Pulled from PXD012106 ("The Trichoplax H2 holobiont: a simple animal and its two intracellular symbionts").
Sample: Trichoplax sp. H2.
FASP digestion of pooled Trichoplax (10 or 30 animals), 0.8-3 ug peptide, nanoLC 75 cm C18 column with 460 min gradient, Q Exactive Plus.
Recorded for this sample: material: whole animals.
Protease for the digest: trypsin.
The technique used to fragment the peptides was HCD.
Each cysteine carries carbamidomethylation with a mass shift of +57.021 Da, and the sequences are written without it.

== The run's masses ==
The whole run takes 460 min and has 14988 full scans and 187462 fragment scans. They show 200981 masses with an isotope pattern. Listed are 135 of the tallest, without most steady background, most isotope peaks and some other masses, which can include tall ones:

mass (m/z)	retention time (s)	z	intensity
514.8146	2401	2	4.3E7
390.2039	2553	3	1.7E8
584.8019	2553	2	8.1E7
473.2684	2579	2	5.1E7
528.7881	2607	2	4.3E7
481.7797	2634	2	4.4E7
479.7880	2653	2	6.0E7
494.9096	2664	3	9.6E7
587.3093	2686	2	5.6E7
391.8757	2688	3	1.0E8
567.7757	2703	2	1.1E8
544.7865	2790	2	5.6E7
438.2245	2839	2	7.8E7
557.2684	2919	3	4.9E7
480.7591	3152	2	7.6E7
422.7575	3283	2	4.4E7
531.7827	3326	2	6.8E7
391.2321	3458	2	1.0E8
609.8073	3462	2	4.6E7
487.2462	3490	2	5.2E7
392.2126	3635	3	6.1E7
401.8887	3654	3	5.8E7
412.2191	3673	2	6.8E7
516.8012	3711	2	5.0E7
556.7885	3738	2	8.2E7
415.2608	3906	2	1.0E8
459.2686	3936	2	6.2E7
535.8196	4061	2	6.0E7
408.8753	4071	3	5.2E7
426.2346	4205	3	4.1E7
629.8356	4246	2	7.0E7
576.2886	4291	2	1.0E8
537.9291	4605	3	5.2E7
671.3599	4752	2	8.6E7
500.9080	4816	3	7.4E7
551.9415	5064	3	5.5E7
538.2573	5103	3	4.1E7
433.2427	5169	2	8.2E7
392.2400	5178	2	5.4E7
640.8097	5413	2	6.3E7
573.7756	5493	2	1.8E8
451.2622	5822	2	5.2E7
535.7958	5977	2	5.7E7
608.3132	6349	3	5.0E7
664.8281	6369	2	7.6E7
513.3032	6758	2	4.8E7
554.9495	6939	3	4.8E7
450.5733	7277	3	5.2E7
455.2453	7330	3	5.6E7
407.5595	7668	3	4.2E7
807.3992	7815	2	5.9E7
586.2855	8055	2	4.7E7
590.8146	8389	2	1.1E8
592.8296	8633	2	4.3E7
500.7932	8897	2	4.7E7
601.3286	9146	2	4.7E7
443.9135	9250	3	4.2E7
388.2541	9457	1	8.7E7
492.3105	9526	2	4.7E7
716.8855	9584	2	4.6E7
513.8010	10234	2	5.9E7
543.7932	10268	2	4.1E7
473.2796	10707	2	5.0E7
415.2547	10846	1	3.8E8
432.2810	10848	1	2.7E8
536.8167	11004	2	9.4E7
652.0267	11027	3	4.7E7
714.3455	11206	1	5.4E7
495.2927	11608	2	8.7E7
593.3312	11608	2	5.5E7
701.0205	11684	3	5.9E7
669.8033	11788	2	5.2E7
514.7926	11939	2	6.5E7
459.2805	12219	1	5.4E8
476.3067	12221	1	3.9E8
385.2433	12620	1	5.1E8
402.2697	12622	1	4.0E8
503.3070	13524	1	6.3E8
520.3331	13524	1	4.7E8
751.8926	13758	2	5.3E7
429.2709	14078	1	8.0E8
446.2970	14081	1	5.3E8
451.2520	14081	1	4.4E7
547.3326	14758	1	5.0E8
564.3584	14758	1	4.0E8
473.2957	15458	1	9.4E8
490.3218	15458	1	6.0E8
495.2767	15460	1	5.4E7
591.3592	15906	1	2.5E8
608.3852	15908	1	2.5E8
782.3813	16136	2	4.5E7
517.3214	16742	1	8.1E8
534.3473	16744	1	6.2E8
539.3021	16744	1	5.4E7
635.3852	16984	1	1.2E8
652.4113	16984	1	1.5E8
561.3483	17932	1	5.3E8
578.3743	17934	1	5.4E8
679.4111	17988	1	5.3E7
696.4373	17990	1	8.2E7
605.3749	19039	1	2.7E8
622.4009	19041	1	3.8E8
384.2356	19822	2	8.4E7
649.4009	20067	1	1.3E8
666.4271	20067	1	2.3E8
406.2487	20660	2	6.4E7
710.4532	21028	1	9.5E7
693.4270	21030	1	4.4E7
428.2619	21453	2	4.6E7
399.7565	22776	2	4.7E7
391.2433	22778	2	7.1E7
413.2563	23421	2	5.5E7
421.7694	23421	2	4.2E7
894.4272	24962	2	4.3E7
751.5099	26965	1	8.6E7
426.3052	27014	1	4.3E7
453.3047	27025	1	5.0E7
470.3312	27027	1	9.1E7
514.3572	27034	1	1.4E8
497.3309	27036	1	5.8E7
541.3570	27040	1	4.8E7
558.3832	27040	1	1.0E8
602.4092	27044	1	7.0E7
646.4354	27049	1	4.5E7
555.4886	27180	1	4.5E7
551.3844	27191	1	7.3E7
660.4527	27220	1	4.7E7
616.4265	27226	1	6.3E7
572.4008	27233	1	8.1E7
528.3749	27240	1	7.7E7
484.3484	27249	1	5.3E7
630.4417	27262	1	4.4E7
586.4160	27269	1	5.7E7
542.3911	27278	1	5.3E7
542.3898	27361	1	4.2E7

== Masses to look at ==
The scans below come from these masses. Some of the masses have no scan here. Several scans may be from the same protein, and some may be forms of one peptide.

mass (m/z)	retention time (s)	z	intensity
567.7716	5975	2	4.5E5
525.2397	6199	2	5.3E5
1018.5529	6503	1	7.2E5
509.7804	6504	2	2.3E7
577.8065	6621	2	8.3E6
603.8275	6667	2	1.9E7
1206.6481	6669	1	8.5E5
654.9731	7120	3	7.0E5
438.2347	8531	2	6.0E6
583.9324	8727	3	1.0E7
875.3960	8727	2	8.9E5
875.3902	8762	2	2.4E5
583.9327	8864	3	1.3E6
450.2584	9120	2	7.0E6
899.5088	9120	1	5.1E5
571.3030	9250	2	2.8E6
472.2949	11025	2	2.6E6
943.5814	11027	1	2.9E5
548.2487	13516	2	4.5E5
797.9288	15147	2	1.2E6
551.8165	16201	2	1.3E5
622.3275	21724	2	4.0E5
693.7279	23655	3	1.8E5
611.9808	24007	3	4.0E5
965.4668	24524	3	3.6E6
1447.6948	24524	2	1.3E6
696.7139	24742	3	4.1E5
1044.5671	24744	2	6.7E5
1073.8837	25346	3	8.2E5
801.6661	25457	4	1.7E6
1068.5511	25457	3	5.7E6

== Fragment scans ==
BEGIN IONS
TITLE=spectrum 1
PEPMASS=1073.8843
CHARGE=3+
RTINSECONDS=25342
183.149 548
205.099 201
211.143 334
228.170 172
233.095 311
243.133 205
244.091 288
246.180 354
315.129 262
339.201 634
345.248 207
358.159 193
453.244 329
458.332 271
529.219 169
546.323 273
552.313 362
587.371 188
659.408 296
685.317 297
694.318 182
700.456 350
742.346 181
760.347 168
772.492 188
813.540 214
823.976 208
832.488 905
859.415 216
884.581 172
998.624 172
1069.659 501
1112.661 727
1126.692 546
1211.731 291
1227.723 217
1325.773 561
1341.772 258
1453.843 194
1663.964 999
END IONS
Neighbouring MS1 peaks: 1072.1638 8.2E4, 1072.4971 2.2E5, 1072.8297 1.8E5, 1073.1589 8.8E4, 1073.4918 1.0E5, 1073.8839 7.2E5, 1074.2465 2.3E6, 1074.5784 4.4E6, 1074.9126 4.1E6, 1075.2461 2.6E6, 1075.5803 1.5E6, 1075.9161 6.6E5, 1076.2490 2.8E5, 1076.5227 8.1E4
Proposed peptide: SEM[Oxidation]TPEELAKVEEELFNTGPLSILTQAVK
How sure: 90%
From: Small nuclear ribonucleoprotein Sm D2 (TRIADDRAFT_57149, B3S0R9, Trichoplax adhaerens)
Peak annotations:
y(10) 1069.659
y(2) 246.180
y(6) 659.408
y(5) 546.323
y(13) 1341.772
y(12) 1227.723
internal VEE 358.159
y(7) 772.492
y(2)-H2O 228.170
Probably co-isolated: TMLEDLGVGEVNEAVPLQNVNNAILELVVK/3 at m/z 1074.24, with b(2) 233.095, y(3) 345.248, y(4) 458.332, y(5) 587.371, y(6) 700.456, y(7) 813.540, y(8) 884.581, y(9) 998.624, y(10) 1112.661, y(11) 1211.731, y(12) 1325.773, y(13) 1453.843, y(15) 1663.964

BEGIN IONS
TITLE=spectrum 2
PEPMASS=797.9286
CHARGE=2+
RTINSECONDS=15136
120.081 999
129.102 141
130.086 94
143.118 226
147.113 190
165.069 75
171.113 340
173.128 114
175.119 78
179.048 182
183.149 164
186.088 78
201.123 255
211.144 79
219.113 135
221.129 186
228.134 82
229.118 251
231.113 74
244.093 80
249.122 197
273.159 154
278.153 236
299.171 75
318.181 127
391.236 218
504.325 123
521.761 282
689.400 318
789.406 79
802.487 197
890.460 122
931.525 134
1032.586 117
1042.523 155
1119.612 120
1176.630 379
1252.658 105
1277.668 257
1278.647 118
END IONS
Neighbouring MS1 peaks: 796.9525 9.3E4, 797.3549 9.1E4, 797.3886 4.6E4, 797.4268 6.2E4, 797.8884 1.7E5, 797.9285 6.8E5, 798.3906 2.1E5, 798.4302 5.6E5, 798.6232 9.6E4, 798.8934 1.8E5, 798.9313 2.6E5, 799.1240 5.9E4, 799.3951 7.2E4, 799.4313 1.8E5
Proposed peptide: unknown

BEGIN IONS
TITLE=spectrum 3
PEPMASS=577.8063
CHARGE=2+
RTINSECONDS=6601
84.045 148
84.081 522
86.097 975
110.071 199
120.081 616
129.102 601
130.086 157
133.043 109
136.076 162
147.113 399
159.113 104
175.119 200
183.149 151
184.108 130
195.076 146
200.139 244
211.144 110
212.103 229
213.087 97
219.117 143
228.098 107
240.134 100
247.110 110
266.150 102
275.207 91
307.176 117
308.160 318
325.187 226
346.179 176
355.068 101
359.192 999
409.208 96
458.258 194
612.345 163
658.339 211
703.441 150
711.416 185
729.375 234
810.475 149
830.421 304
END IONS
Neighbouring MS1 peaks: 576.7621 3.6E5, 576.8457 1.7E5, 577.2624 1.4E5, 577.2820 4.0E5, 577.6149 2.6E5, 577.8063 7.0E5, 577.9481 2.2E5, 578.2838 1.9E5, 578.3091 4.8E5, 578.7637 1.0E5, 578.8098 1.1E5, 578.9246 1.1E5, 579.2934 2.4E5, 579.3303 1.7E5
Proposed peptide: NPLTAAEVPDK
How sure: 99%
From: Small nuclear ribonucleoprotein Sm D2 (TRIADDRAFT_57149, B3S0R9, Trichoplax adhaerens)
Peak annotations:
y(3) 359.192
Imm-L/I 86.097
y(1)-H2O 129.102
Imm-K-NH3 84.081
y(1) 147.113
b(3)-NH3 308.160
y(8) 830.421
y(7) 729.375
b(2) 212.103
b(3) 325.187
y(6) 658.339
y(4) 458.258
y(1)-NH3 130.086
internal PL-CO 183.149
Imm-E-H2O 84.045
b(2)-NH3 195.076
a(2) 184.108
b(3)-H2O 307.176
internal PL 211.144
internal PD 213.087
b(4)-NH3 409.208

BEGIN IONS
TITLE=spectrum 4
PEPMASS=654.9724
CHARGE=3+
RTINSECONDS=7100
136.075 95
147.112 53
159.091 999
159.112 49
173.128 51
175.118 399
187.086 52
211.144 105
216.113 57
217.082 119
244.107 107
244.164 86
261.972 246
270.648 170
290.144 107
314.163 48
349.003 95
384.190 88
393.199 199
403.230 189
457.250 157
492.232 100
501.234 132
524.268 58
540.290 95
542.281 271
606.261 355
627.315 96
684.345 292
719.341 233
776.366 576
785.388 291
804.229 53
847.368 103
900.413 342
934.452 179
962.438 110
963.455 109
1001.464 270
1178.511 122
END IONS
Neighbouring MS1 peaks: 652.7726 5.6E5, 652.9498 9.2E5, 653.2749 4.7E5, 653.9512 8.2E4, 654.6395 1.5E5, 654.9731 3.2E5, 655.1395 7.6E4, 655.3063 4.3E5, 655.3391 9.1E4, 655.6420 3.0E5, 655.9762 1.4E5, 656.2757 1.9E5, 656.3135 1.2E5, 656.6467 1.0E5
Proposed peptide: GRYNDLGWTDTGSHLDR
How sure: 99%
From: Aminopeptidase (TRIADDRAFT_36517, B3S7T8, Trichoplax adhaerens)
Peak annotations:
Imm-W 159.091
b(7) 776.366
y(1) 175.118
b(5) 606.261
y(8) 900.413
y(6) 684.345
y(7) 785.388
y(9) 1001.464
b(6) 719.341
y(7)++ 393.199
y(3) 403.230
a(8) 934.452
y(4)++ 270.648
y(9)++ 501.234
b(10) 1178.511
internal TD 217.082
b(8) 962.438
y(2) 290.144
internal GW 244.107
y(9)-H2O++ 492.232
y(5) 627.315
y(4) 540.290
Imm-Y 136.075
y(7)-H2O++ 384.190
internal GW-CO 216.113
y(5)++ 314.163

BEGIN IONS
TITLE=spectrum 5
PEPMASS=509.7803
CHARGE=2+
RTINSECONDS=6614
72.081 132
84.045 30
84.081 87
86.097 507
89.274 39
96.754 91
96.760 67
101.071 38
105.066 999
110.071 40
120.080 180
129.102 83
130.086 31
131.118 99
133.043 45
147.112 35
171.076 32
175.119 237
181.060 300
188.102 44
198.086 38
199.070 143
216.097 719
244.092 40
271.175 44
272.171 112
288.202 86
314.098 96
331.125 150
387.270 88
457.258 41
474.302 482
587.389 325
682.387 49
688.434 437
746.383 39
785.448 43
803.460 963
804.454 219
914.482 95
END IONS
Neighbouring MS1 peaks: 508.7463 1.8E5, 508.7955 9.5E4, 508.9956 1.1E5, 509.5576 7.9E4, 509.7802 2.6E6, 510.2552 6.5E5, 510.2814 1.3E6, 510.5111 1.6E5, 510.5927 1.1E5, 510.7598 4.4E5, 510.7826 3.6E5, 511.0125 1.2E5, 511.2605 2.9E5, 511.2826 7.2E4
Proposed peptide: SQDTLSVIR
How sure: 99%
From: Aminopeptidase (TRIADDRAFT_36517, B3S7T8, Trichoplax adhaerens)
Peak annotations:
y(7) 803.460
b(2) 216.097
Imm-L/I 86.097
y(4) 474.302
y(6) 688.434
y(5) 587.389
y(1) 175.119
b(3) 331.125
b(2)-NH3 199.070
Imm-V 72.081
b(3)-NH3 314.098
y(3) 387.270
y(2) 288.202
y(2)-NH3 271.175
a(2) 188.102
y(7)-H2O 785.448
y(8)-H2O++ 457.258
internal QD 244.092
Imm-Q 101.071
b(2)-H2O 198.086
Imm-Q-NH3 84.045

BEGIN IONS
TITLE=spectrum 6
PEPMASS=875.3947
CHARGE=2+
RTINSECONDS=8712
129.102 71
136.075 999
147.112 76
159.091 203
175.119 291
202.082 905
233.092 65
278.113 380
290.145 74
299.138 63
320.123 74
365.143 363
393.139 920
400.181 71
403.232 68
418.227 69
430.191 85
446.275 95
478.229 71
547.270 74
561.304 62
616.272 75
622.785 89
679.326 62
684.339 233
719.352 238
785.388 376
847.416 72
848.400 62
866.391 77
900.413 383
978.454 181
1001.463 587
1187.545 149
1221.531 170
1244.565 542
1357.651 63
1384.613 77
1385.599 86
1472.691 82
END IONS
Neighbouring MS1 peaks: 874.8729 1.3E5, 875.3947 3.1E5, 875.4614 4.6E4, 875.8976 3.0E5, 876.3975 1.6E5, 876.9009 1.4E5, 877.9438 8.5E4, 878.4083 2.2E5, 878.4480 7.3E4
Relative to scan 4, the neutral mass is about 213.12 Da lighter. Recurring here: scan 4's y(1), y(2), y(3), y(6), y(7), y(8) and y(9). Moved by the same mass: scan 4's b(5) to 393.139 (b(3) here).
Proposed peptide: YNDLGWTDTGSHLDR
How sure: 99%
From: Aminopeptidase (TRIADDRAFT_36517, B3S7T8, Trichoplax adhaerens)
Peak annotations:
Imm-Y 136.075
b(3) 393.139
y(9) 1001.463
y(11) 1244.565
y(8) 900.413
b(2) 278.113
y(7) 785.388
a(3) 365.143
y(1) 175.119
y(6) 684.339
Imm-W 159.091
y(10) 1187.545
y(11)++ 622.785
precursor-H2O++ 866.391
y(2) 290.145
internal NDLG 400.181
y(3) 403.232
y(12) 1357.651
y(12)++ 679.326

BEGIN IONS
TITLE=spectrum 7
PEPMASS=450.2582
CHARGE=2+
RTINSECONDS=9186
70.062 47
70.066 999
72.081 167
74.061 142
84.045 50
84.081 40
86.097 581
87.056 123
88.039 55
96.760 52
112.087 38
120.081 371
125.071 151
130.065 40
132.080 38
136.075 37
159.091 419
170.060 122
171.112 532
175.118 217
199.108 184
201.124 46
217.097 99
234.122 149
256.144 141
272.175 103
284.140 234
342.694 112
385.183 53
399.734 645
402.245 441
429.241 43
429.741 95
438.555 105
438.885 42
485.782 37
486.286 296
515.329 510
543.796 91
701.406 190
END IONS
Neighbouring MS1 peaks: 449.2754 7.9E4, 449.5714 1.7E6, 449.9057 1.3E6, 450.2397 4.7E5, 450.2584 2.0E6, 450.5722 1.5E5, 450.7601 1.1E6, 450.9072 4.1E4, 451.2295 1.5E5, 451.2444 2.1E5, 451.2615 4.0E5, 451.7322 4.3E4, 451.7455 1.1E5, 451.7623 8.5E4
Proposed peptide: TPWILNR
How sure: 99%
From: Aminopeptidase (TRIADDRAFT_36517, B3S7T8, Trichoplax adhaerens)
Peak annotations:
Imm-P 70.066
y(6)++ 399.734
Imm-L/I 86.097
a(2) 171.112
y(4) 515.329
y(3) 402.245
Imm-W 159.091
internal PW 284.140
y(1) 175.118
y(5) 701.406
b(2) 199.108
a(1) 74.061
internal PW-CO 256.144
Imm-N 87.056
y(5)-NH3++ 342.694
b(3) 385.183
Imm-R-NH3 112.087

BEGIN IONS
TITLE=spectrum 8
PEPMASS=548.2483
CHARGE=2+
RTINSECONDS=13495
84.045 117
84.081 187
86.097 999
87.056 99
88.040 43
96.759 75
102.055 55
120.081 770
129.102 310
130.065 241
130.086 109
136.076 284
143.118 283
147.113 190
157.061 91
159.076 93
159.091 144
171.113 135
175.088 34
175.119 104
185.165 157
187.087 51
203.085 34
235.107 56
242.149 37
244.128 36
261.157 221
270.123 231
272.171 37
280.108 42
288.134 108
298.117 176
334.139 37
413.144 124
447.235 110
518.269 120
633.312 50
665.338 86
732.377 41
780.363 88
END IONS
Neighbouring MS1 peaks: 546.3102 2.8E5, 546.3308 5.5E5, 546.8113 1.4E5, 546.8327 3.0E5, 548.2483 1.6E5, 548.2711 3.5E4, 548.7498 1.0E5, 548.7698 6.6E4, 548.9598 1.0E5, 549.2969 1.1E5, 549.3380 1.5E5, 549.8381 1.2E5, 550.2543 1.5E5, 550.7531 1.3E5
Proposed peptide: EWDFAWNK
How sure: 99%
From: Aminopeptidase (TRIADDRAFT_36517, B3S7T8, Trichoplax adhaerens)
Peak annotations:
Imm-F 120.081
y(1)-H2O 129.102
y(2) 261.157
y(1) 147.113
Imm-K-NH3 84.081
b(2)-H2O 298.117
Imm-W 159.091
b(3)-H2O 413.144
y(4) 518.269
Imm-E-H2O 84.045
y(3) 447.235
y(1)-NH3 130.086
a(2) 288.134
Imm-N 87.056
y(6) 780.363
y(5) 665.338
a(1) 102.055
Imm-D 88.040
internal DFA 334.139
y(2)-NH3 244.128

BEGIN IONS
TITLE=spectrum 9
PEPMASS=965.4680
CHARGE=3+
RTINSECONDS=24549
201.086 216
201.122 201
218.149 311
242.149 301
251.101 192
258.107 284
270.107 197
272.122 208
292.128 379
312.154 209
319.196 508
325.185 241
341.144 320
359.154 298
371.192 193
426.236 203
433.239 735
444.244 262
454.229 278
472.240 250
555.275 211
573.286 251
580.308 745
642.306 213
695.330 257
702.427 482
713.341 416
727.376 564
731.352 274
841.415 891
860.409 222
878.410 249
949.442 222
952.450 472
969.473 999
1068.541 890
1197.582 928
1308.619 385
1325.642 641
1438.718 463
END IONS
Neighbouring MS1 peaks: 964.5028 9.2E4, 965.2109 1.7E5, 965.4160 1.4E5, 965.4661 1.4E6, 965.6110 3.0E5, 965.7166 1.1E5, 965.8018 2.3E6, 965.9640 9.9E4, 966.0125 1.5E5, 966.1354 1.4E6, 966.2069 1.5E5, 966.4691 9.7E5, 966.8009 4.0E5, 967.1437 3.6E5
Proposed peptide: AAESLTSAFATDYQLQEVQNFFNTAK
How sure: 99%
From: Aminopeptidase (TRIADDRAFT_36517, B3S7T8, Trichoplax adhaerens)
Peak annotations:
y(8) 969.473
y(10) 1197.582
y(7) 841.415
y(9) 1068.541
y(5) 580.308
y(4) 433.239
y(11) 1325.642
y(6) 727.376
y(3) 319.196
y(8)-NH3 952.450
y(12) 1438.718
b(8)-H2O 713.341
y(11)-NH3 1308.619
internal YQ 292.128
b(4)-H2O 341.144
y(2) 218.149
internal QL 242.149
b(4) 359.154
internal QE 258.107
b(5)-H2O 454.229
b(8) 731.352
a(5) 444.244
b(6) 573.286
b(5) 472.240
b(9)-H2O 860.409
internal AE 201.086
b(7)-H2O 642.306
b(6)-H2O 555.275
b(3) 272.122
y(2)-NH3 201.122
internal LQE 371.192

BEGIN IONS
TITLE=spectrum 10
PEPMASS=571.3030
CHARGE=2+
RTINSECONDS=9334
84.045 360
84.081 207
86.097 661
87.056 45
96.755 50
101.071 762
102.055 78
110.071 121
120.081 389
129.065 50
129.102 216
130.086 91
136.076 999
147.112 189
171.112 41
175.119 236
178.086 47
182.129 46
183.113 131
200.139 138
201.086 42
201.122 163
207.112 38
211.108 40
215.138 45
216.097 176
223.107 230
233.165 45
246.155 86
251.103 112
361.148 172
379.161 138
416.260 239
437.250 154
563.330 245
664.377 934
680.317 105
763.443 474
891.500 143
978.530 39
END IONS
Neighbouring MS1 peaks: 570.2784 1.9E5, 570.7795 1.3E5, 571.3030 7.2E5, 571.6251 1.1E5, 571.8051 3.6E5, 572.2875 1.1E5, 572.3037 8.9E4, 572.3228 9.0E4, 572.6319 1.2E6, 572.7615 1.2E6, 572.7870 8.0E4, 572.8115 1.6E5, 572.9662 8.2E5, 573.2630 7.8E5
Proposed peptide: YSQVTFGLAR
How sure: 99%
From: Aminopeptidase (TRIADDRAFT_36517, B3S7T8, Trichoplax adhaerens)
Peak annotations:
Imm-Y 136.076
y(6) 664.377
Imm-Q 101.071
Imm-L/I 86.097
y(7) 763.443
Imm-F 120.081
Imm-Q-NH3 84.045
y(5) 563.330
y(4) 416.260
y(1) 175.119
a(2) 223.107
internal SQ 216.097
b(3)-H2O 361.148
internal VT 201.122
y(8)-H2O++ 437.250
y(8) 891.500
b(3) 379.161
internal VT-H2O 183.113
b(2) 251.103
y(2) 246.155
internal GL 171.112
y(9) 978.530

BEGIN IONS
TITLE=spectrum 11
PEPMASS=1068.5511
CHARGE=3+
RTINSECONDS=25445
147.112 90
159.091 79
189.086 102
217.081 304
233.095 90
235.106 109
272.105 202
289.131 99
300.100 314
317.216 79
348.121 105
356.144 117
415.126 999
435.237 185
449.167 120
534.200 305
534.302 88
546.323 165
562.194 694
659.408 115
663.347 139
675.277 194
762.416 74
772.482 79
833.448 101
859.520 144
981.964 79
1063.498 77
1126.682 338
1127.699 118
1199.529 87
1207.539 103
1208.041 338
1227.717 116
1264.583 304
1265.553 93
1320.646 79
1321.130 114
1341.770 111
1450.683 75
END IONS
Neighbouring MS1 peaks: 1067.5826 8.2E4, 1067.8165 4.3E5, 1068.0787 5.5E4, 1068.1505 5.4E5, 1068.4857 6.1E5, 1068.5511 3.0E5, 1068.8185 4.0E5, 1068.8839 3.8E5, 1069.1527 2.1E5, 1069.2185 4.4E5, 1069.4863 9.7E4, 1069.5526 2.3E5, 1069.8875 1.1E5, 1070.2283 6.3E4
Compared with scan 1, this peptide measures about 16.00 Da lighter. The peaks in common include scan 1's y(5), y(6), y(7), y(12) and y(13).
Proposed peptide: SEMTPEELAKVEEELFNTGPLSILTQAVK
How sure: 90%
From: Small nuclear ribonucleoprotein Sm D2 (TRIADDRAFT_57149, B3S0R9, Trichoplax adhaerens)
Peak annotations:
y(11) 1126.682
b(2) 217.081
y(5) 546.323
y(8) 859.520
b(4) 449.167
internal PEE 356.144
y(12) 1227.717
y(6) 659.408
b(24)-NH3++ 1321.130
y(13) 1341.770
b(3) 348.121
a(2) 189.086
y(1) 147.112
y(7) 772.482
b(24)-H2O++ 1320.646
y(3) 317.216

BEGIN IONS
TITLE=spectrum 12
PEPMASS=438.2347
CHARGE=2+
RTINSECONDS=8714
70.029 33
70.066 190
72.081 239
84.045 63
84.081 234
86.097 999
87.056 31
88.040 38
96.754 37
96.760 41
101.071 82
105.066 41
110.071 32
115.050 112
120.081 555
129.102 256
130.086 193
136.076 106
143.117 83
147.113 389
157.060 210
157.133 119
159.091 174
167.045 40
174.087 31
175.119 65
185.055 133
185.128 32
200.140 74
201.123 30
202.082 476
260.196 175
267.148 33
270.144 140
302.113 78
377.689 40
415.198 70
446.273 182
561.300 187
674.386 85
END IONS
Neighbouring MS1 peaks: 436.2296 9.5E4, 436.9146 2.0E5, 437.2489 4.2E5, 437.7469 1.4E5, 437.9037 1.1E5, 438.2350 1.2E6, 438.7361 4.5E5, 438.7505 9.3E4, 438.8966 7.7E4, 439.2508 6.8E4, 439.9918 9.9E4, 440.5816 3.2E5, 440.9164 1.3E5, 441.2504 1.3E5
Proposed peptide: SNIDWLK
How sure: 99%
From: Aminopeptidase (TRIADDRAFT_36517, B3S7T8, Trichoplax adhaerens)
Peak annotations:
Imm-L/I 86.097
b(2) 202.082
y(1) 147.113
y(1)-H2O 129.102
Imm-K-NH3 84.081
y(1)-NH3 130.086
y(4) 561.300
y(3) 446.273
y(2) 260.196
Imm-W 159.091
b(2)-NH3 185.055
y(5) 674.386
internal DW 302.113
internal IDW 415.198
Imm-D 88.040
Imm-N 87.056
a(2) 174.087

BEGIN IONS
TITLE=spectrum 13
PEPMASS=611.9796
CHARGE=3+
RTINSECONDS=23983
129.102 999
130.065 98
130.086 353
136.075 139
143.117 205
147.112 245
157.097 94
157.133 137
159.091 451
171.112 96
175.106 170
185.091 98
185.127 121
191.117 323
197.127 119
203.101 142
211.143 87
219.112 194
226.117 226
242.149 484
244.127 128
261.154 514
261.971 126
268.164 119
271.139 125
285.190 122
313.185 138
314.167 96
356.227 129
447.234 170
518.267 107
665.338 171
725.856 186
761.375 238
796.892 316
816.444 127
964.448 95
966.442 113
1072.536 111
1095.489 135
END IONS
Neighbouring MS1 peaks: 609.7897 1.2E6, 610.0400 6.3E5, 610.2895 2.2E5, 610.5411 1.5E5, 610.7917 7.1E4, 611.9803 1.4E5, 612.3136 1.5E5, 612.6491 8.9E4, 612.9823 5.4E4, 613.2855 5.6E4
Against scan 8, the neutral mass is about 738.43 Da heavier. Shared peaks include that scan's y(1), y(2), y(3), y(4) and y(5).
Proposed peptide: AGIAAGGLKEWDFAWNK
How sure: 99%
From: Aminopeptidase (TRIADDRAFT_36517, B3S7T8, Trichoplax adhaerens)
Peak annotations:
y(1)-H2O 129.102
y(2) 261.154
b(3) 242.149
Imm-W 159.091
y(1)-NH3 130.086
internal FA-CO 191.117
y(14)++ 796.892
y(1) 147.112
y(13)++ 761.375
internal GI-CO 143.117
internal FA 219.112
y(12)++ 725.856
y(5) 665.338
y(3) 447.234
b(4) 313.185
internal IA-CO 157.133
y(8) 1095.489
internal GGLK 356.227
y(2)-NH3 244.127
a(4) 285.190
internal IA 185.127
y(7) 966.442
y(4) 518.267
internal GI 171.112

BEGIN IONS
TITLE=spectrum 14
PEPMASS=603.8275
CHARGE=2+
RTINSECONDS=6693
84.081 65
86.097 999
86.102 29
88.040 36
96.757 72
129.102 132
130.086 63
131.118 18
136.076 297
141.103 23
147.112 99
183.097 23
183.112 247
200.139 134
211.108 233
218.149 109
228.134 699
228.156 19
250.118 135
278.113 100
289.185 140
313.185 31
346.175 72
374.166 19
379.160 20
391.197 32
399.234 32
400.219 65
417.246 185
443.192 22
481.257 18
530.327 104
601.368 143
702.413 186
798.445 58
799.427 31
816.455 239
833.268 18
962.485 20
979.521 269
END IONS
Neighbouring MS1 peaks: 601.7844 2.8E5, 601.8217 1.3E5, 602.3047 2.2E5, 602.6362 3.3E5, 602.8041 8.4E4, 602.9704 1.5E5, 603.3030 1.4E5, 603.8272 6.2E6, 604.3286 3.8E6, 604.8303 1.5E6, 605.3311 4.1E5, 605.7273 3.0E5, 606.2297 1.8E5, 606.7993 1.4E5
Proposed peptide: LNYNTAIQAAK
How sure: 99%
From: Aminopeptidase (TRIADDRAFT_36517, B3S7T8, Trichoplax adhaerens)
Peak annotations:
Imm-L/I 86.097
b(2) 228.134
Imm-Y 136.076
y(9) 979.521
y(8) 816.455
b(2)-NH3 211.108
y(7) 702.413
y(4) 417.246
y(6) 601.368
y(3) 289.185
internal NY-CO 250.118
a(2) 200.139
y(1)-H2O 129.102
y(2) 218.149
y(5) 530.327
internal NY 278.113
y(1) 147.112
y(4)-NH3 400.219
Imm-K-NH3 84.081
y(1)-NH3 130.086
y(8)-H2O 798.445
y(4)-H2O 399.234
b(3) 391.197
y(8)-NH3 799.427
internal AIQ 313.185
internal YNT 379.160
y(9)-NH3 962.485
b(3)-NH3 374.166
y(9)-H2O++ 481.257

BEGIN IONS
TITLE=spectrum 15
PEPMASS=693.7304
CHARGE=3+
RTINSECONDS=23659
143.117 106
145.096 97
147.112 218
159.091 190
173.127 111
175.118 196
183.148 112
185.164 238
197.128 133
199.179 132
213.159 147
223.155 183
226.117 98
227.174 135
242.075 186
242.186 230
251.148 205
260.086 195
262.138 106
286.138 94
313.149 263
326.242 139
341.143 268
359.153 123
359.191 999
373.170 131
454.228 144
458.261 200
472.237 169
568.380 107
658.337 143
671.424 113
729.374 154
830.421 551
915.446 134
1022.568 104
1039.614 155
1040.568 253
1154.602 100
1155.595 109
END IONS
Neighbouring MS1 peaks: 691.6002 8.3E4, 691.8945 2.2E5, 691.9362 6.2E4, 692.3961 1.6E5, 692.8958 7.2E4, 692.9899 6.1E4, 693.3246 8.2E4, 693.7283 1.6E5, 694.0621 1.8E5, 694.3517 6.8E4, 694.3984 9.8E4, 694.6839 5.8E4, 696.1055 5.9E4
Against scan 3, this peptide measures about 924.57 Da heavier. Recurring here: scan 3's y(1), y(3), y(4), y(6), y(7) and y(8).
Proposed peptide: GDSVILVLKNPLTAAEVPDK
How sure: 99%
From: Small nuclear ribonucleoprotein Sm D2 (TRIADDRAFT_57149, B3S0R9, Trichoplax adhaerens)
Peak annotations:
y(3) 359.191
y(8) 830.421
b(4)-H2O 341.143
internal VI-CO 185.164
internal LK 242.186
y(1) 147.112
y(4) 458.261
b(3) 260.086
b(3)-H2O 242.075
b(5) 472.237
b(10) 1039.614
y(7) 729.374
internal VI 213.159
b(5)-H2O 454.228
y(6) 658.337
internal VIL 326.242
internal IL 227.174
internal VP 197.128
internal IL-CO 199.179
internal TAAE 373.170
b(4) 359.153
y(11) 13C 1155.595
y(2) 262.138
y(11) 1154.602

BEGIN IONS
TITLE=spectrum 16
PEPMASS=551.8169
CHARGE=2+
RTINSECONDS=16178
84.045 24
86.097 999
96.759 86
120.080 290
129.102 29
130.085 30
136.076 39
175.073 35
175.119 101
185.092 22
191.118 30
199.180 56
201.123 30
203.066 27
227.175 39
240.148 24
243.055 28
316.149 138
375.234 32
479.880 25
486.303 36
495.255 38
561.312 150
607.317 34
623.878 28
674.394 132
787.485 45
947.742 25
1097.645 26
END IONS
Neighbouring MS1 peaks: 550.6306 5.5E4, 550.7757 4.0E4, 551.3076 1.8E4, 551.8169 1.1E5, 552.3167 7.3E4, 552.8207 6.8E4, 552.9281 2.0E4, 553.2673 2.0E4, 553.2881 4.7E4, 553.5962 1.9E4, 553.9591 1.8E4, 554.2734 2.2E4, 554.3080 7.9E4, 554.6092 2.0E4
Proposed peptide: SDILLWVTR
How sure: 99%
From: Aminopeptidase (TRIADDRAFT_36517, B3S7T8, Trichoplax adhaerens)
Peak annotations:
Imm-L/I 86.097
y(4) 561.312
b(3) 316.149
y(5) 674.394
y(1) 175.119
internal IL-CO 199.180
y(6) 787.485
internal IL 227.175
a(2) 175.073
y(3) 375.234
internal VT 201.123
b(2) 203.066

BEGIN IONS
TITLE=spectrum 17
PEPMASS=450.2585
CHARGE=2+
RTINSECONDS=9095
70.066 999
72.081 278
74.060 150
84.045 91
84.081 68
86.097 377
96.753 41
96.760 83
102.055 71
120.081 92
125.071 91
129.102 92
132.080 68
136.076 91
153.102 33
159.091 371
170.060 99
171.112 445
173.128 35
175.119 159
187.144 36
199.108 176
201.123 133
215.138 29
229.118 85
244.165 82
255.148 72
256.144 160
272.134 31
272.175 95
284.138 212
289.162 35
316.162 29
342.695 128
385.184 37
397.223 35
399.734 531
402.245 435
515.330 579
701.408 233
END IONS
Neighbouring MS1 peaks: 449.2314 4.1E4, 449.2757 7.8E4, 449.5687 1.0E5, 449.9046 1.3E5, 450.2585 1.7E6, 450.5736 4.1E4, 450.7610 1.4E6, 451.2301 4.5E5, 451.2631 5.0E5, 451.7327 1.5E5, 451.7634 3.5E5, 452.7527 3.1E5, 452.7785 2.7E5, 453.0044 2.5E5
The same precursor as scan 7, but 2 min earlier. Shared peaks include scan 7's b(2), b(3), y(1), y(3), y(4), y(5) and y(6)++.
Proposed peptide: TPWILNR
How sure: 99%
From: Aminopeptidase (TRIADDRAFT_36517, B3S7T8, Trichoplax adhaerens)
Peak annotations:
Imm-P 70.066
y(4) 515.330
y(6)++ 399.734
a(2) 171.112
y(3) 402.245
Imm-L/I 86.097
Imm-W 159.091
y(5) 701.408
internal PW 284.138
b(2) 199.108
internal PW-CO 256.144
y(1) 175.119
a(1) 74.060
y(5)-NH3++ 342.695
b(3) 385.184
internal PWI 397.223
y(2) 289.162
y(2)-NH3 272.134

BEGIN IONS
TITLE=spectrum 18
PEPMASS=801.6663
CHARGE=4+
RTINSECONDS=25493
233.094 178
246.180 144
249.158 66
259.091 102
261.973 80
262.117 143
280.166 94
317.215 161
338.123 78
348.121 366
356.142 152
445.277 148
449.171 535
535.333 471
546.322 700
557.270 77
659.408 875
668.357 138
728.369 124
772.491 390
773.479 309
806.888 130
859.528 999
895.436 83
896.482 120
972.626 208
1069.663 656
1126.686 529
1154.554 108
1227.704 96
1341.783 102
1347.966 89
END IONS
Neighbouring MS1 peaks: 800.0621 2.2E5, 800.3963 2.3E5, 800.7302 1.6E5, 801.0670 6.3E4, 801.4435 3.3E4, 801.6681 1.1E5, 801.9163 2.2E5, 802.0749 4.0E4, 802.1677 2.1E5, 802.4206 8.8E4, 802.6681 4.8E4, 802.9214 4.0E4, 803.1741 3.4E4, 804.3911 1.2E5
The same neutral mass as scan 11, at another charge. Shared peaks include scan 11's b(4), y(3), y(5), y(6), y(7), y(8), y(11) and y(13).
Proposed peptide: SEMTPEELAKVEEELFNTGPLSILTQAVK
How sure: 90%
From: Small nuclear ribonucleoprotein Sm D2 (TRIADDRAFT_57149, B3S0R9, Trichoplax adhaerens)
Peak annotations:
y(8) 859.528
y(6) 659.408
y(5) 546.322
y(10) 1069.663
b(4) 449.171
y(11) 1126.686
y(10)++ 535.333
y(7) 772.491
b(3) 348.121
y(9) 972.626
internal MT 233.094
y(3) 317.215
internal PEE 356.142
y(4) 445.277
y(2) 246.180
internal FN 262.117
internal PEELAK 668.357
internal EE 259.091
y(13) 1341.783

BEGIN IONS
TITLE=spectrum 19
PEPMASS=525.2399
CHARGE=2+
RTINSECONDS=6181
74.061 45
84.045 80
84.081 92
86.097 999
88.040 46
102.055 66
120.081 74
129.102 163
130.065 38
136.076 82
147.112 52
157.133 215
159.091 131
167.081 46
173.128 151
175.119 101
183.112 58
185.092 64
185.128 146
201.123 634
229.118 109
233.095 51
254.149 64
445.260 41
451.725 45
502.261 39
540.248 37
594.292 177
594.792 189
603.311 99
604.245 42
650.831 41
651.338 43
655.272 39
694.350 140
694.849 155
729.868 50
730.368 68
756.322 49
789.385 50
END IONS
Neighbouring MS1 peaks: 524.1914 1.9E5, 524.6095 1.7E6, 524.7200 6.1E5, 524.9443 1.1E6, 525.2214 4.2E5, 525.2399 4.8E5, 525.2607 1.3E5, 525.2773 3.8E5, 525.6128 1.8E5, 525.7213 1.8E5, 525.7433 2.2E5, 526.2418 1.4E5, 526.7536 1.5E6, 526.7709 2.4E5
Proposed peptide: EMWTETPR
How sure: 90%
From: Small nuclear ribonucleoprotein Sm D2 (TRIADDRAFT_57149, B3S0R9, Trichoplax adhaerens)
Peak annotations:
Imm-W 159.091
y(1) 175.119
y(5) 603.311
Imm-E-H2O 84.045
a(1) 102.055
a(2) 233.095
y(6) 789.385
Imm-T 74.061
y(4) 502.261

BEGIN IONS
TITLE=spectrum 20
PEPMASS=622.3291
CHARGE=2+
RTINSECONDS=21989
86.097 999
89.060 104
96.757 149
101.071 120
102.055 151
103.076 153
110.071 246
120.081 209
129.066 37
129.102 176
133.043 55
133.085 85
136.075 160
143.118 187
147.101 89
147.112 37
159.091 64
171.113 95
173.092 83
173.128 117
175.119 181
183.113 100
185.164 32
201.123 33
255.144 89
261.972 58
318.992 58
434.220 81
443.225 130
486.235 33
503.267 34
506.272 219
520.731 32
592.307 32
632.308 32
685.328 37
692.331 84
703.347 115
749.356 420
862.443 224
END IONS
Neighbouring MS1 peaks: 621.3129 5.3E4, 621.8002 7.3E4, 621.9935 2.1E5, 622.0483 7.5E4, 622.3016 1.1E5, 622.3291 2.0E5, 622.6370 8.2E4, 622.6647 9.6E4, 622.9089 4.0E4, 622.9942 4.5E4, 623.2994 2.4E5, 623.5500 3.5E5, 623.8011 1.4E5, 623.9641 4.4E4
Proposed peptide: TALMYALAFSR
How sure: 60%
Next best: something unlisted, probability 40%
From: Aminopeptidase (TRIADDRAFT_36517, B3S7T8, Trichoplax adhaerens), if the peptide is right
Peak annotations:
Imm-L/I 86.097
Imm-F 120.081
y(1) 175.119
Imm-Y 136.075
b(2) 173.092
Probably co-isolated: QFIDAQVTVIGADFSPR/3 at m/z 621.99, with y(4) 506.272, y(6) 692.331, y(7) 749.356, y(8) 862.443

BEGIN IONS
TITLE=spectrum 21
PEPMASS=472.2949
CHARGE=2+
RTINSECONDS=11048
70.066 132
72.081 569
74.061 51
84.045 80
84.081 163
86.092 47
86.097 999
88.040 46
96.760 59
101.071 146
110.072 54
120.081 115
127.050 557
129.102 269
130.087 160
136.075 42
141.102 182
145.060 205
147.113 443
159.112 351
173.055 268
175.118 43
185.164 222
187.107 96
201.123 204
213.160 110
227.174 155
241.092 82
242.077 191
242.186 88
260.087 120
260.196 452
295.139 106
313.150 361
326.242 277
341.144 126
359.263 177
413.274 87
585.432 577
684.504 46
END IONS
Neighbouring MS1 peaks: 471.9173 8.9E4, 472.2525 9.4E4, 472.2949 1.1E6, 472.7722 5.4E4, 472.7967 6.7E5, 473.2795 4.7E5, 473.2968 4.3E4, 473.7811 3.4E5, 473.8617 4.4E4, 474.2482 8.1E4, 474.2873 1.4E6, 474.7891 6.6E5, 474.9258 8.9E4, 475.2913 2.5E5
Proposed peptide: GDSVILVLK
How sure: 99%
From: Small nuclear ribonucleoprotein Sm D2 (TRIADDRAFT_57149, B3S0R9, Trichoplax adhaerens)
Peak annotations:
Imm-L/I 86.097
y(5) 585.432
Imm-V 72.081
y(2) 260.196
y(1) 147.113
internal SV-CO 159.112
internal VIL 326.242
y(1)-H2O 129.102
b(2) 173.055
internal VI-CO 185.164
a(2) 145.060
b(3)-H2O 242.077
y(3) 359.263
Imm-K-NH3 84.081
y(1)-NH3 130.087
internal IL 227.174
b(4)-H2O 341.144
b(3) 260.087
internal VI 213.160
internal SV 187.107
y(2)-H2O 242.186
internal SVIL 413.274
y(6) 684.504
Imm-D 88.040

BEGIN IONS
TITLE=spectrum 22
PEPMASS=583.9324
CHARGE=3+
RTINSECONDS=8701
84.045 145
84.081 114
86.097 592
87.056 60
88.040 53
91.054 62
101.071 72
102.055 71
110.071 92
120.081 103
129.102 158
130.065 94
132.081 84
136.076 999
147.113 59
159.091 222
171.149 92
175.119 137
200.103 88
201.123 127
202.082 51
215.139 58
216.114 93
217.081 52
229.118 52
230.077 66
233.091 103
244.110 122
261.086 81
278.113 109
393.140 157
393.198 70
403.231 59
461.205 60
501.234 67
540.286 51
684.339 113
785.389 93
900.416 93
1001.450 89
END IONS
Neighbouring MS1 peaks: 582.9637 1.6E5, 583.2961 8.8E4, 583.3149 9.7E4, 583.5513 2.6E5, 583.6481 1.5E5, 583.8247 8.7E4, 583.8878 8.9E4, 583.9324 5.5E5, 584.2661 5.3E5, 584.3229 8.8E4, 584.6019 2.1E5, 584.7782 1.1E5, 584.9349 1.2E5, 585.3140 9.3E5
The same neutral mass as scan 6, in a different charge state and at about the same time. Shared peaks include that scan's b(2), b(3), y(1), y(3), y(6), y(7) and y(8).
Proposed peptide: YNDLGWTDTGSHLDR
How sure: 99%
From: Aminopeptidase (TRIADDRAFT_36517, B3S7T8, Trichoplax adhaerens)
Peak annotations:
Imm-Y 136.076
Imm-L/I 86.097
Imm-W 159.091
b(3) 393.140
y(1) 175.119
internal DL-CO 201.123
internal GW 244.110
y(6) 684.339
b(2) 278.113
internal GW-CO 216.114
y(8) 900.416
y(7) 785.389
Imm-H 110.071
b(2)-NH3 261.086
y(7)++ 393.198
y(9)++ 501.234
internal ND 230.077
Imm-N 87.056
y(3) 403.231
Imm-D 88.040
internal DL 229.118
internal TD 217.081
internal ND-CO 202.082
y(4) 540.286

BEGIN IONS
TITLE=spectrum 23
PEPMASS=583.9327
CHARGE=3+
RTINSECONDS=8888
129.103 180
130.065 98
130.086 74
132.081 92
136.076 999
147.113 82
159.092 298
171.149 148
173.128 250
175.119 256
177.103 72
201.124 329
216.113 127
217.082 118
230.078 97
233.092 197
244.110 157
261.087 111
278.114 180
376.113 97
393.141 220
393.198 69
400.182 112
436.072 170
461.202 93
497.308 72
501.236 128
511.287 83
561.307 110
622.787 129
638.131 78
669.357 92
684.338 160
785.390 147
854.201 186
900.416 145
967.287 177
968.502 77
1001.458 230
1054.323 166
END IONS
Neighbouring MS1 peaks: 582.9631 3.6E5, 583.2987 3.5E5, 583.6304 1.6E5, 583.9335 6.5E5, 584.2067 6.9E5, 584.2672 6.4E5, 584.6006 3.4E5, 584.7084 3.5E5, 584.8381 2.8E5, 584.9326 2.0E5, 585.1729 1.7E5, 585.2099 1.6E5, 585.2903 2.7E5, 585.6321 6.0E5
The same precursor as scan 22, but 3 min later. Recurring here: that scan's b(2), b(3), y(1), y(6), y(7), y(7)++, y(8) and y(9)++.
Proposed peptide: YNDLGWTDTGSHLDR
How sure: 99%
From: Aminopeptidase (TRIADDRAFT_36517, B3S7T8, Trichoplax adhaerens)
Peak annotations:
Imm-Y 136.076
Imm-W 159.092
y(1) 175.119
y(9) 1001.458
b(3) 393.141
b(2) 278.114
y(6) 684.338
internal GW 244.110
y(7) 785.390
y(8) 900.416
y(11)++ 622.787
y(9)++ 501.236
internal GW-CO 216.113
internal TD 217.082
internal NDLG 400.182
b(2)-NH3 261.087
b(3)-NH3 376.113
internal ND 230.078
y(7)++ 393.198

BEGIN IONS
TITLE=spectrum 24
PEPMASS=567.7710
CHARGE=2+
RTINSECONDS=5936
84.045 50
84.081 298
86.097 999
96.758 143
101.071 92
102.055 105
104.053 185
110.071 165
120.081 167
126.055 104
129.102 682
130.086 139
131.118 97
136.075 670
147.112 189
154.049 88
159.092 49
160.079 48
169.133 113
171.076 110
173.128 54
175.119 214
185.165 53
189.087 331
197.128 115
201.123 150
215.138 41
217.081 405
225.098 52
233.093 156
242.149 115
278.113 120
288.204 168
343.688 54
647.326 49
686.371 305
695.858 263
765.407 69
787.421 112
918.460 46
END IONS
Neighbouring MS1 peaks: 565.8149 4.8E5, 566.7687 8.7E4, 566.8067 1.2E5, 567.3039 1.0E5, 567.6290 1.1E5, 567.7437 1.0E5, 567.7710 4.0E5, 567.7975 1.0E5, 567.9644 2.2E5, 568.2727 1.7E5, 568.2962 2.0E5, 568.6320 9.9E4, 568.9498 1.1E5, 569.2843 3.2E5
Proposed peptide: SEMTPEELAK
How sure: 90%
From: Small nuclear ribonucleoprotein Sm D2 (TRIADDRAFT_57149, B3S0R9, Trichoplax adhaerens)
Peak annotations:
Imm-L/I 86.097
y(1)-H2O 129.102
b(2) 217.081
a(2) 189.087
y(6) 686.371
Imm-K-NH3 84.081
y(1) 147.112
Imm-M 104.053
y(2)-NH3 201.123
y(1)-NH3 130.086
y(7) 787.421
Imm-E 102.055
y(6)++ 343.688
Imm-E-H2O 84.045
y(8) 918.460

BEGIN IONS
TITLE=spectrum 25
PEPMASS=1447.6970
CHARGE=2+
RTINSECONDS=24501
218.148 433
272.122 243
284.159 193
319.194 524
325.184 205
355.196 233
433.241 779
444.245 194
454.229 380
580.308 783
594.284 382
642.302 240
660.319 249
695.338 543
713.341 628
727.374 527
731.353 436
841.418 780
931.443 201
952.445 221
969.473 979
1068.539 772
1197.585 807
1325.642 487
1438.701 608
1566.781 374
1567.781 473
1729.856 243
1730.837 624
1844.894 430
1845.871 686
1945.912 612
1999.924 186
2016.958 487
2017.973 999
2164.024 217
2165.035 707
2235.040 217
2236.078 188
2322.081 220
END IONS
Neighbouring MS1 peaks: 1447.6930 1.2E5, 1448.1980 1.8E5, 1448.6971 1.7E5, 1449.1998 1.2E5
The same neutral mass as scan 9, at another charge. The peaks in common include that scan's y(4), y(5), y(6), y(7), y(8), y(9), y(10) and y(11).
Proposed peptide: AAESLTSAFATDYQLQEVQNFFNTAK
How sure: 99%
From: Aminopeptidase (TRIADDRAFT_36517, B3S7T8, Trichoplax adhaerens)
Peak annotations:
y(17) 13C 2017.973
y(8) 969.473
y(10) 1197.585
y(5) 580.308
y(7) 841.418
y(4) 433.241
y(9) 1068.539
b(8)-H2O 713.341
y(16) 1945.912
precursor-H2O++ 1438.701
y(6) 727.374
y(3) 319.194
y(17) 2016.958
y(11) 1325.642
y(13) 13C 1567.781
b(8) 731.353
y(2) 218.148
y(15) 1844.894
b(5)-H2O 454.229
y(13) 1566.781
b(7) 660.319
b(3) 272.122
y(14) 1729.856
b(7)-H2O 642.302
y(8)-NH3 952.445
y(20) 2322.081
y(18) 2164.024
y(19) 2235.040
b(10)-H2O 931.443
y(17)-NH3 1999.924

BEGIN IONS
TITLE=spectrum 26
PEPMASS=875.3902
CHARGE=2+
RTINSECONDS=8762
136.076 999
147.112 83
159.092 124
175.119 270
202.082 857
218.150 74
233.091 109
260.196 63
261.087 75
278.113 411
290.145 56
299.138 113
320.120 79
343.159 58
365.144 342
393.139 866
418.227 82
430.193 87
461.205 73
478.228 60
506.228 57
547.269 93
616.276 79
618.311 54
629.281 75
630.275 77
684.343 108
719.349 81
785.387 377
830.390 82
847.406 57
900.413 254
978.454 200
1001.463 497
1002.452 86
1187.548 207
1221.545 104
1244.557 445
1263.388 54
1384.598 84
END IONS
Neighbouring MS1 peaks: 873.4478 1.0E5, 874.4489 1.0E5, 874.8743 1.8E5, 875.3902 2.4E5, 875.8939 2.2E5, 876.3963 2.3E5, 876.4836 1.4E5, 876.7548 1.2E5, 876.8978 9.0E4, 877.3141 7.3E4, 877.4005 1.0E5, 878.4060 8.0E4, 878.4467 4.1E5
Same precursor as scan 6. Shared peaks include scan 6's y(1), y(2), y(6), y(7), y(8), y(9), y(10) and y(11).
Proposed peptide: YNDLGWTDTGSHLDR
How sure: 90%
From: Aminopeptidase (TRIADDRAFT_36517, B3S7T8, Trichoplax adhaerens)
Peak annotations:
Imm-Y 136.076
b(3) 393.139
y(9) 1001.463
y(11) 1244.557
b(2) 278.113
y(7) 785.387
a(3) 365.144
y(1) 175.119
y(8) 900.413
y(10) 1187.548
Imm-W 159.092
y(6) 684.343
b(2)-NH3 261.087
a(4) 478.228
internal NDL 343.159
b(4) 506.228
y(2) 290.145

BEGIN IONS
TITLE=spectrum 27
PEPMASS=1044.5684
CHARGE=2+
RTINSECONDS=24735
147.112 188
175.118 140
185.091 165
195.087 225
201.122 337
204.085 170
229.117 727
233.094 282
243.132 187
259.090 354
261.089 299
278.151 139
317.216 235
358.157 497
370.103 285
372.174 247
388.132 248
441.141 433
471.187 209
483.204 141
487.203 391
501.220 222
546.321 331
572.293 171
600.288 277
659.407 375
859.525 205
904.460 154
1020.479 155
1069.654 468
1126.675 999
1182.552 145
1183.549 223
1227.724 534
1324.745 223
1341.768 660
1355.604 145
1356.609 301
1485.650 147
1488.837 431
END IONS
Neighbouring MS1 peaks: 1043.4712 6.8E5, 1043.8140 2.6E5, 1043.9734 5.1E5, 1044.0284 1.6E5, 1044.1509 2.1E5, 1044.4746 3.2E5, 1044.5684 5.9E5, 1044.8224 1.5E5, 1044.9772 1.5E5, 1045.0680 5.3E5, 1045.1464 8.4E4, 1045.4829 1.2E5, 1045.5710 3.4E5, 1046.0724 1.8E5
Compared with scan 11, this peptide measures about 1115.51 Da lighter. The peaks in common include that scan's y(1), y(3), y(5), y(6), y(8), y(11), y(12) and y(13).
Proposed peptide: VEEELFNTGPLSILTQAVK
How sure: 99%
From: Small nuclear ribonucleoprotein Sm D2 (TRIADDRAFT_57149, B3S0R9, Trichoplax adhaerens)
Peak annotations:
y(11) 1126.675
b(2) 229.117
y(13) 1341.768
y(12) 1227.724
b(3) 358.157
y(10) 1069.654
y(14) 1488.837
b(4) 487.203
y(6) 659.407
internal EE 259.090
a(2) 201.122
y(5) 546.321
b(5) 600.288
internal EEE 388.132
internal EEL 372.174
y(3) 317.216
y(13)-NH3 1324.745
internal EEEL 501.220
y(8) 859.525
y(1) 147.112
internal EL 243.132
a(5) 572.293

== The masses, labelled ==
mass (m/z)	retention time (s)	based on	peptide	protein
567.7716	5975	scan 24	SEMTPEELAK	Small nuclear ribonucleoprotein Sm D2 (B3S0R9)
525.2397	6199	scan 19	EMWTETPR	Small nuclear ribonucleoprotein Sm D2 (B3S0R9)
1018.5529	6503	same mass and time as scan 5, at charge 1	SQDTLSVIR	Aminopeptidase (B3S7T8)
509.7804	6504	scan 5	SQDTLSVIR	Aminopeptidase (B3S7T8)
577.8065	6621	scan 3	NPLTAAEVPDK	Small nuclear ribonucleoprotein Sm D2 (B3S0R9)
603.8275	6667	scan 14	LNYNTAIQAAK	Aminopeptidase (B3S7T8)
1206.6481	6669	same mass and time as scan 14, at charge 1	LNYNTAIQAAK	Aminopeptidase (B3S7T8)
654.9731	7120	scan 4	GRYNDLGWTDTGSHLDR	Aminopeptidase (B3S7T8)
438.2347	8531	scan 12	SNIDWLK	Aminopeptidase (B3S7T8)
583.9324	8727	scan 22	YNDLGWTDTGSHLDR	Aminopeptidase (B3S7T8)
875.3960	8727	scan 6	YNDLGWTDTGSHLDR	Aminopeptidase (B3S7T8)
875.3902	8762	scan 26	YNDLGWTDTGSHLDR	Aminopeptidase (B3S7T8)
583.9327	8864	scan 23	YNDLGWTDTGSHLDR	Aminopeptidase (B3S7T8)
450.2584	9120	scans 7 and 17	TPWILNR	Aminopeptidase (B3S7T8)
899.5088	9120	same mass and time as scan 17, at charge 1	TPWILNR	Aminopeptidase (B3S7T8)
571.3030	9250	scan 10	YSQVTFGLAR	Aminopeptidase (B3S7T8)
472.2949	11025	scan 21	GDSVILVLK	Small nuclear ribonucleoprotein Sm D2 (B3S0R9)
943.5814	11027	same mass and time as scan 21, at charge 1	GDSVILVLK	Small nuclear ribonucleoprotein Sm D2 (B3S0R9)
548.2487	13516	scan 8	EWDFAWNK	Aminopeptidase (B3S7T8)
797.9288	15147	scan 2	unlabelled	-
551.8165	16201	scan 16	SDILLWVTR	Aminopeptidase (B3S7T8)
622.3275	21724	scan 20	TALMYALAFSR (uncertain)	Aminopeptidase (B3S7T8), if the peptide is right
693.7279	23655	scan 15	GDSVILVLKNPLTAAEVPDK	Small nuclear ribonucleoprotein Sm D2 (B3S0R9)
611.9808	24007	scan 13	AGIAAGGLKEWDFAWNK	Aminopeptidase (B3S7T8)
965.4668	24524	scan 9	AAESLTSAFATDYQLQEVQNFFNTAK	Aminopeptidase (B3S7T8)
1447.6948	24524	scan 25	AAESLTSAFATDYQLQEVQNFFNTAK	Aminopeptidase (B3S7T8)
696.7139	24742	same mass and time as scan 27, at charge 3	VEEELFNTGPLSILTQAVK	Small nuclear ribonucleoprotein Sm D2 (B3S0R9)
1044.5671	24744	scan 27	VEEELFNTGPLSILTQAVK	Small nuclear ribonucleoprotein Sm D2 (B3S0R9)
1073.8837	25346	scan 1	SEM[Oxidation]TPEELAKVEEELFNTGPLSILTQAVK	Small nuclear ribonucleoprotein Sm D2 (B3S0R9)
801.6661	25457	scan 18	SEMTPEELAKVEEELFNTGPLSILTQAVK	Small nuclear ribonucleoprotein Sm D2 (B3S0R9)
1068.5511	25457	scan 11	SEMTPEELAKVEEELFNTGPLSILTQAVK	Small nuclear ribonucleoprotein Sm D2 (B3S0R9)

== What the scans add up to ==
- Scans 1, 3, 11, 15, 18, 19, 21, 24 and 27: 7 peptides of Small nuclear ribonucleoprotein Sm D2 (TRIADDRAFT_57149, B3S0R9, Trichoplax adhaerens). These scans cover residues 61-89, 124-131 and 154-173 of its 173 residues.
- Scans 4, 5, 6, 7, 8, 9, 10, 12, 13, 14, 16, 17, 22, 23, 25 and 26: 11 peptides of Aminopeptidase (TRIADDRAFT_36517, B3S7T8, Trichoplax adhaerens). These scans cover residues 644-660, 664-683, 707-723, 745-751, 764-772, 799-834 and 852-858 of its 874 residues. Scan 20 may belong here too.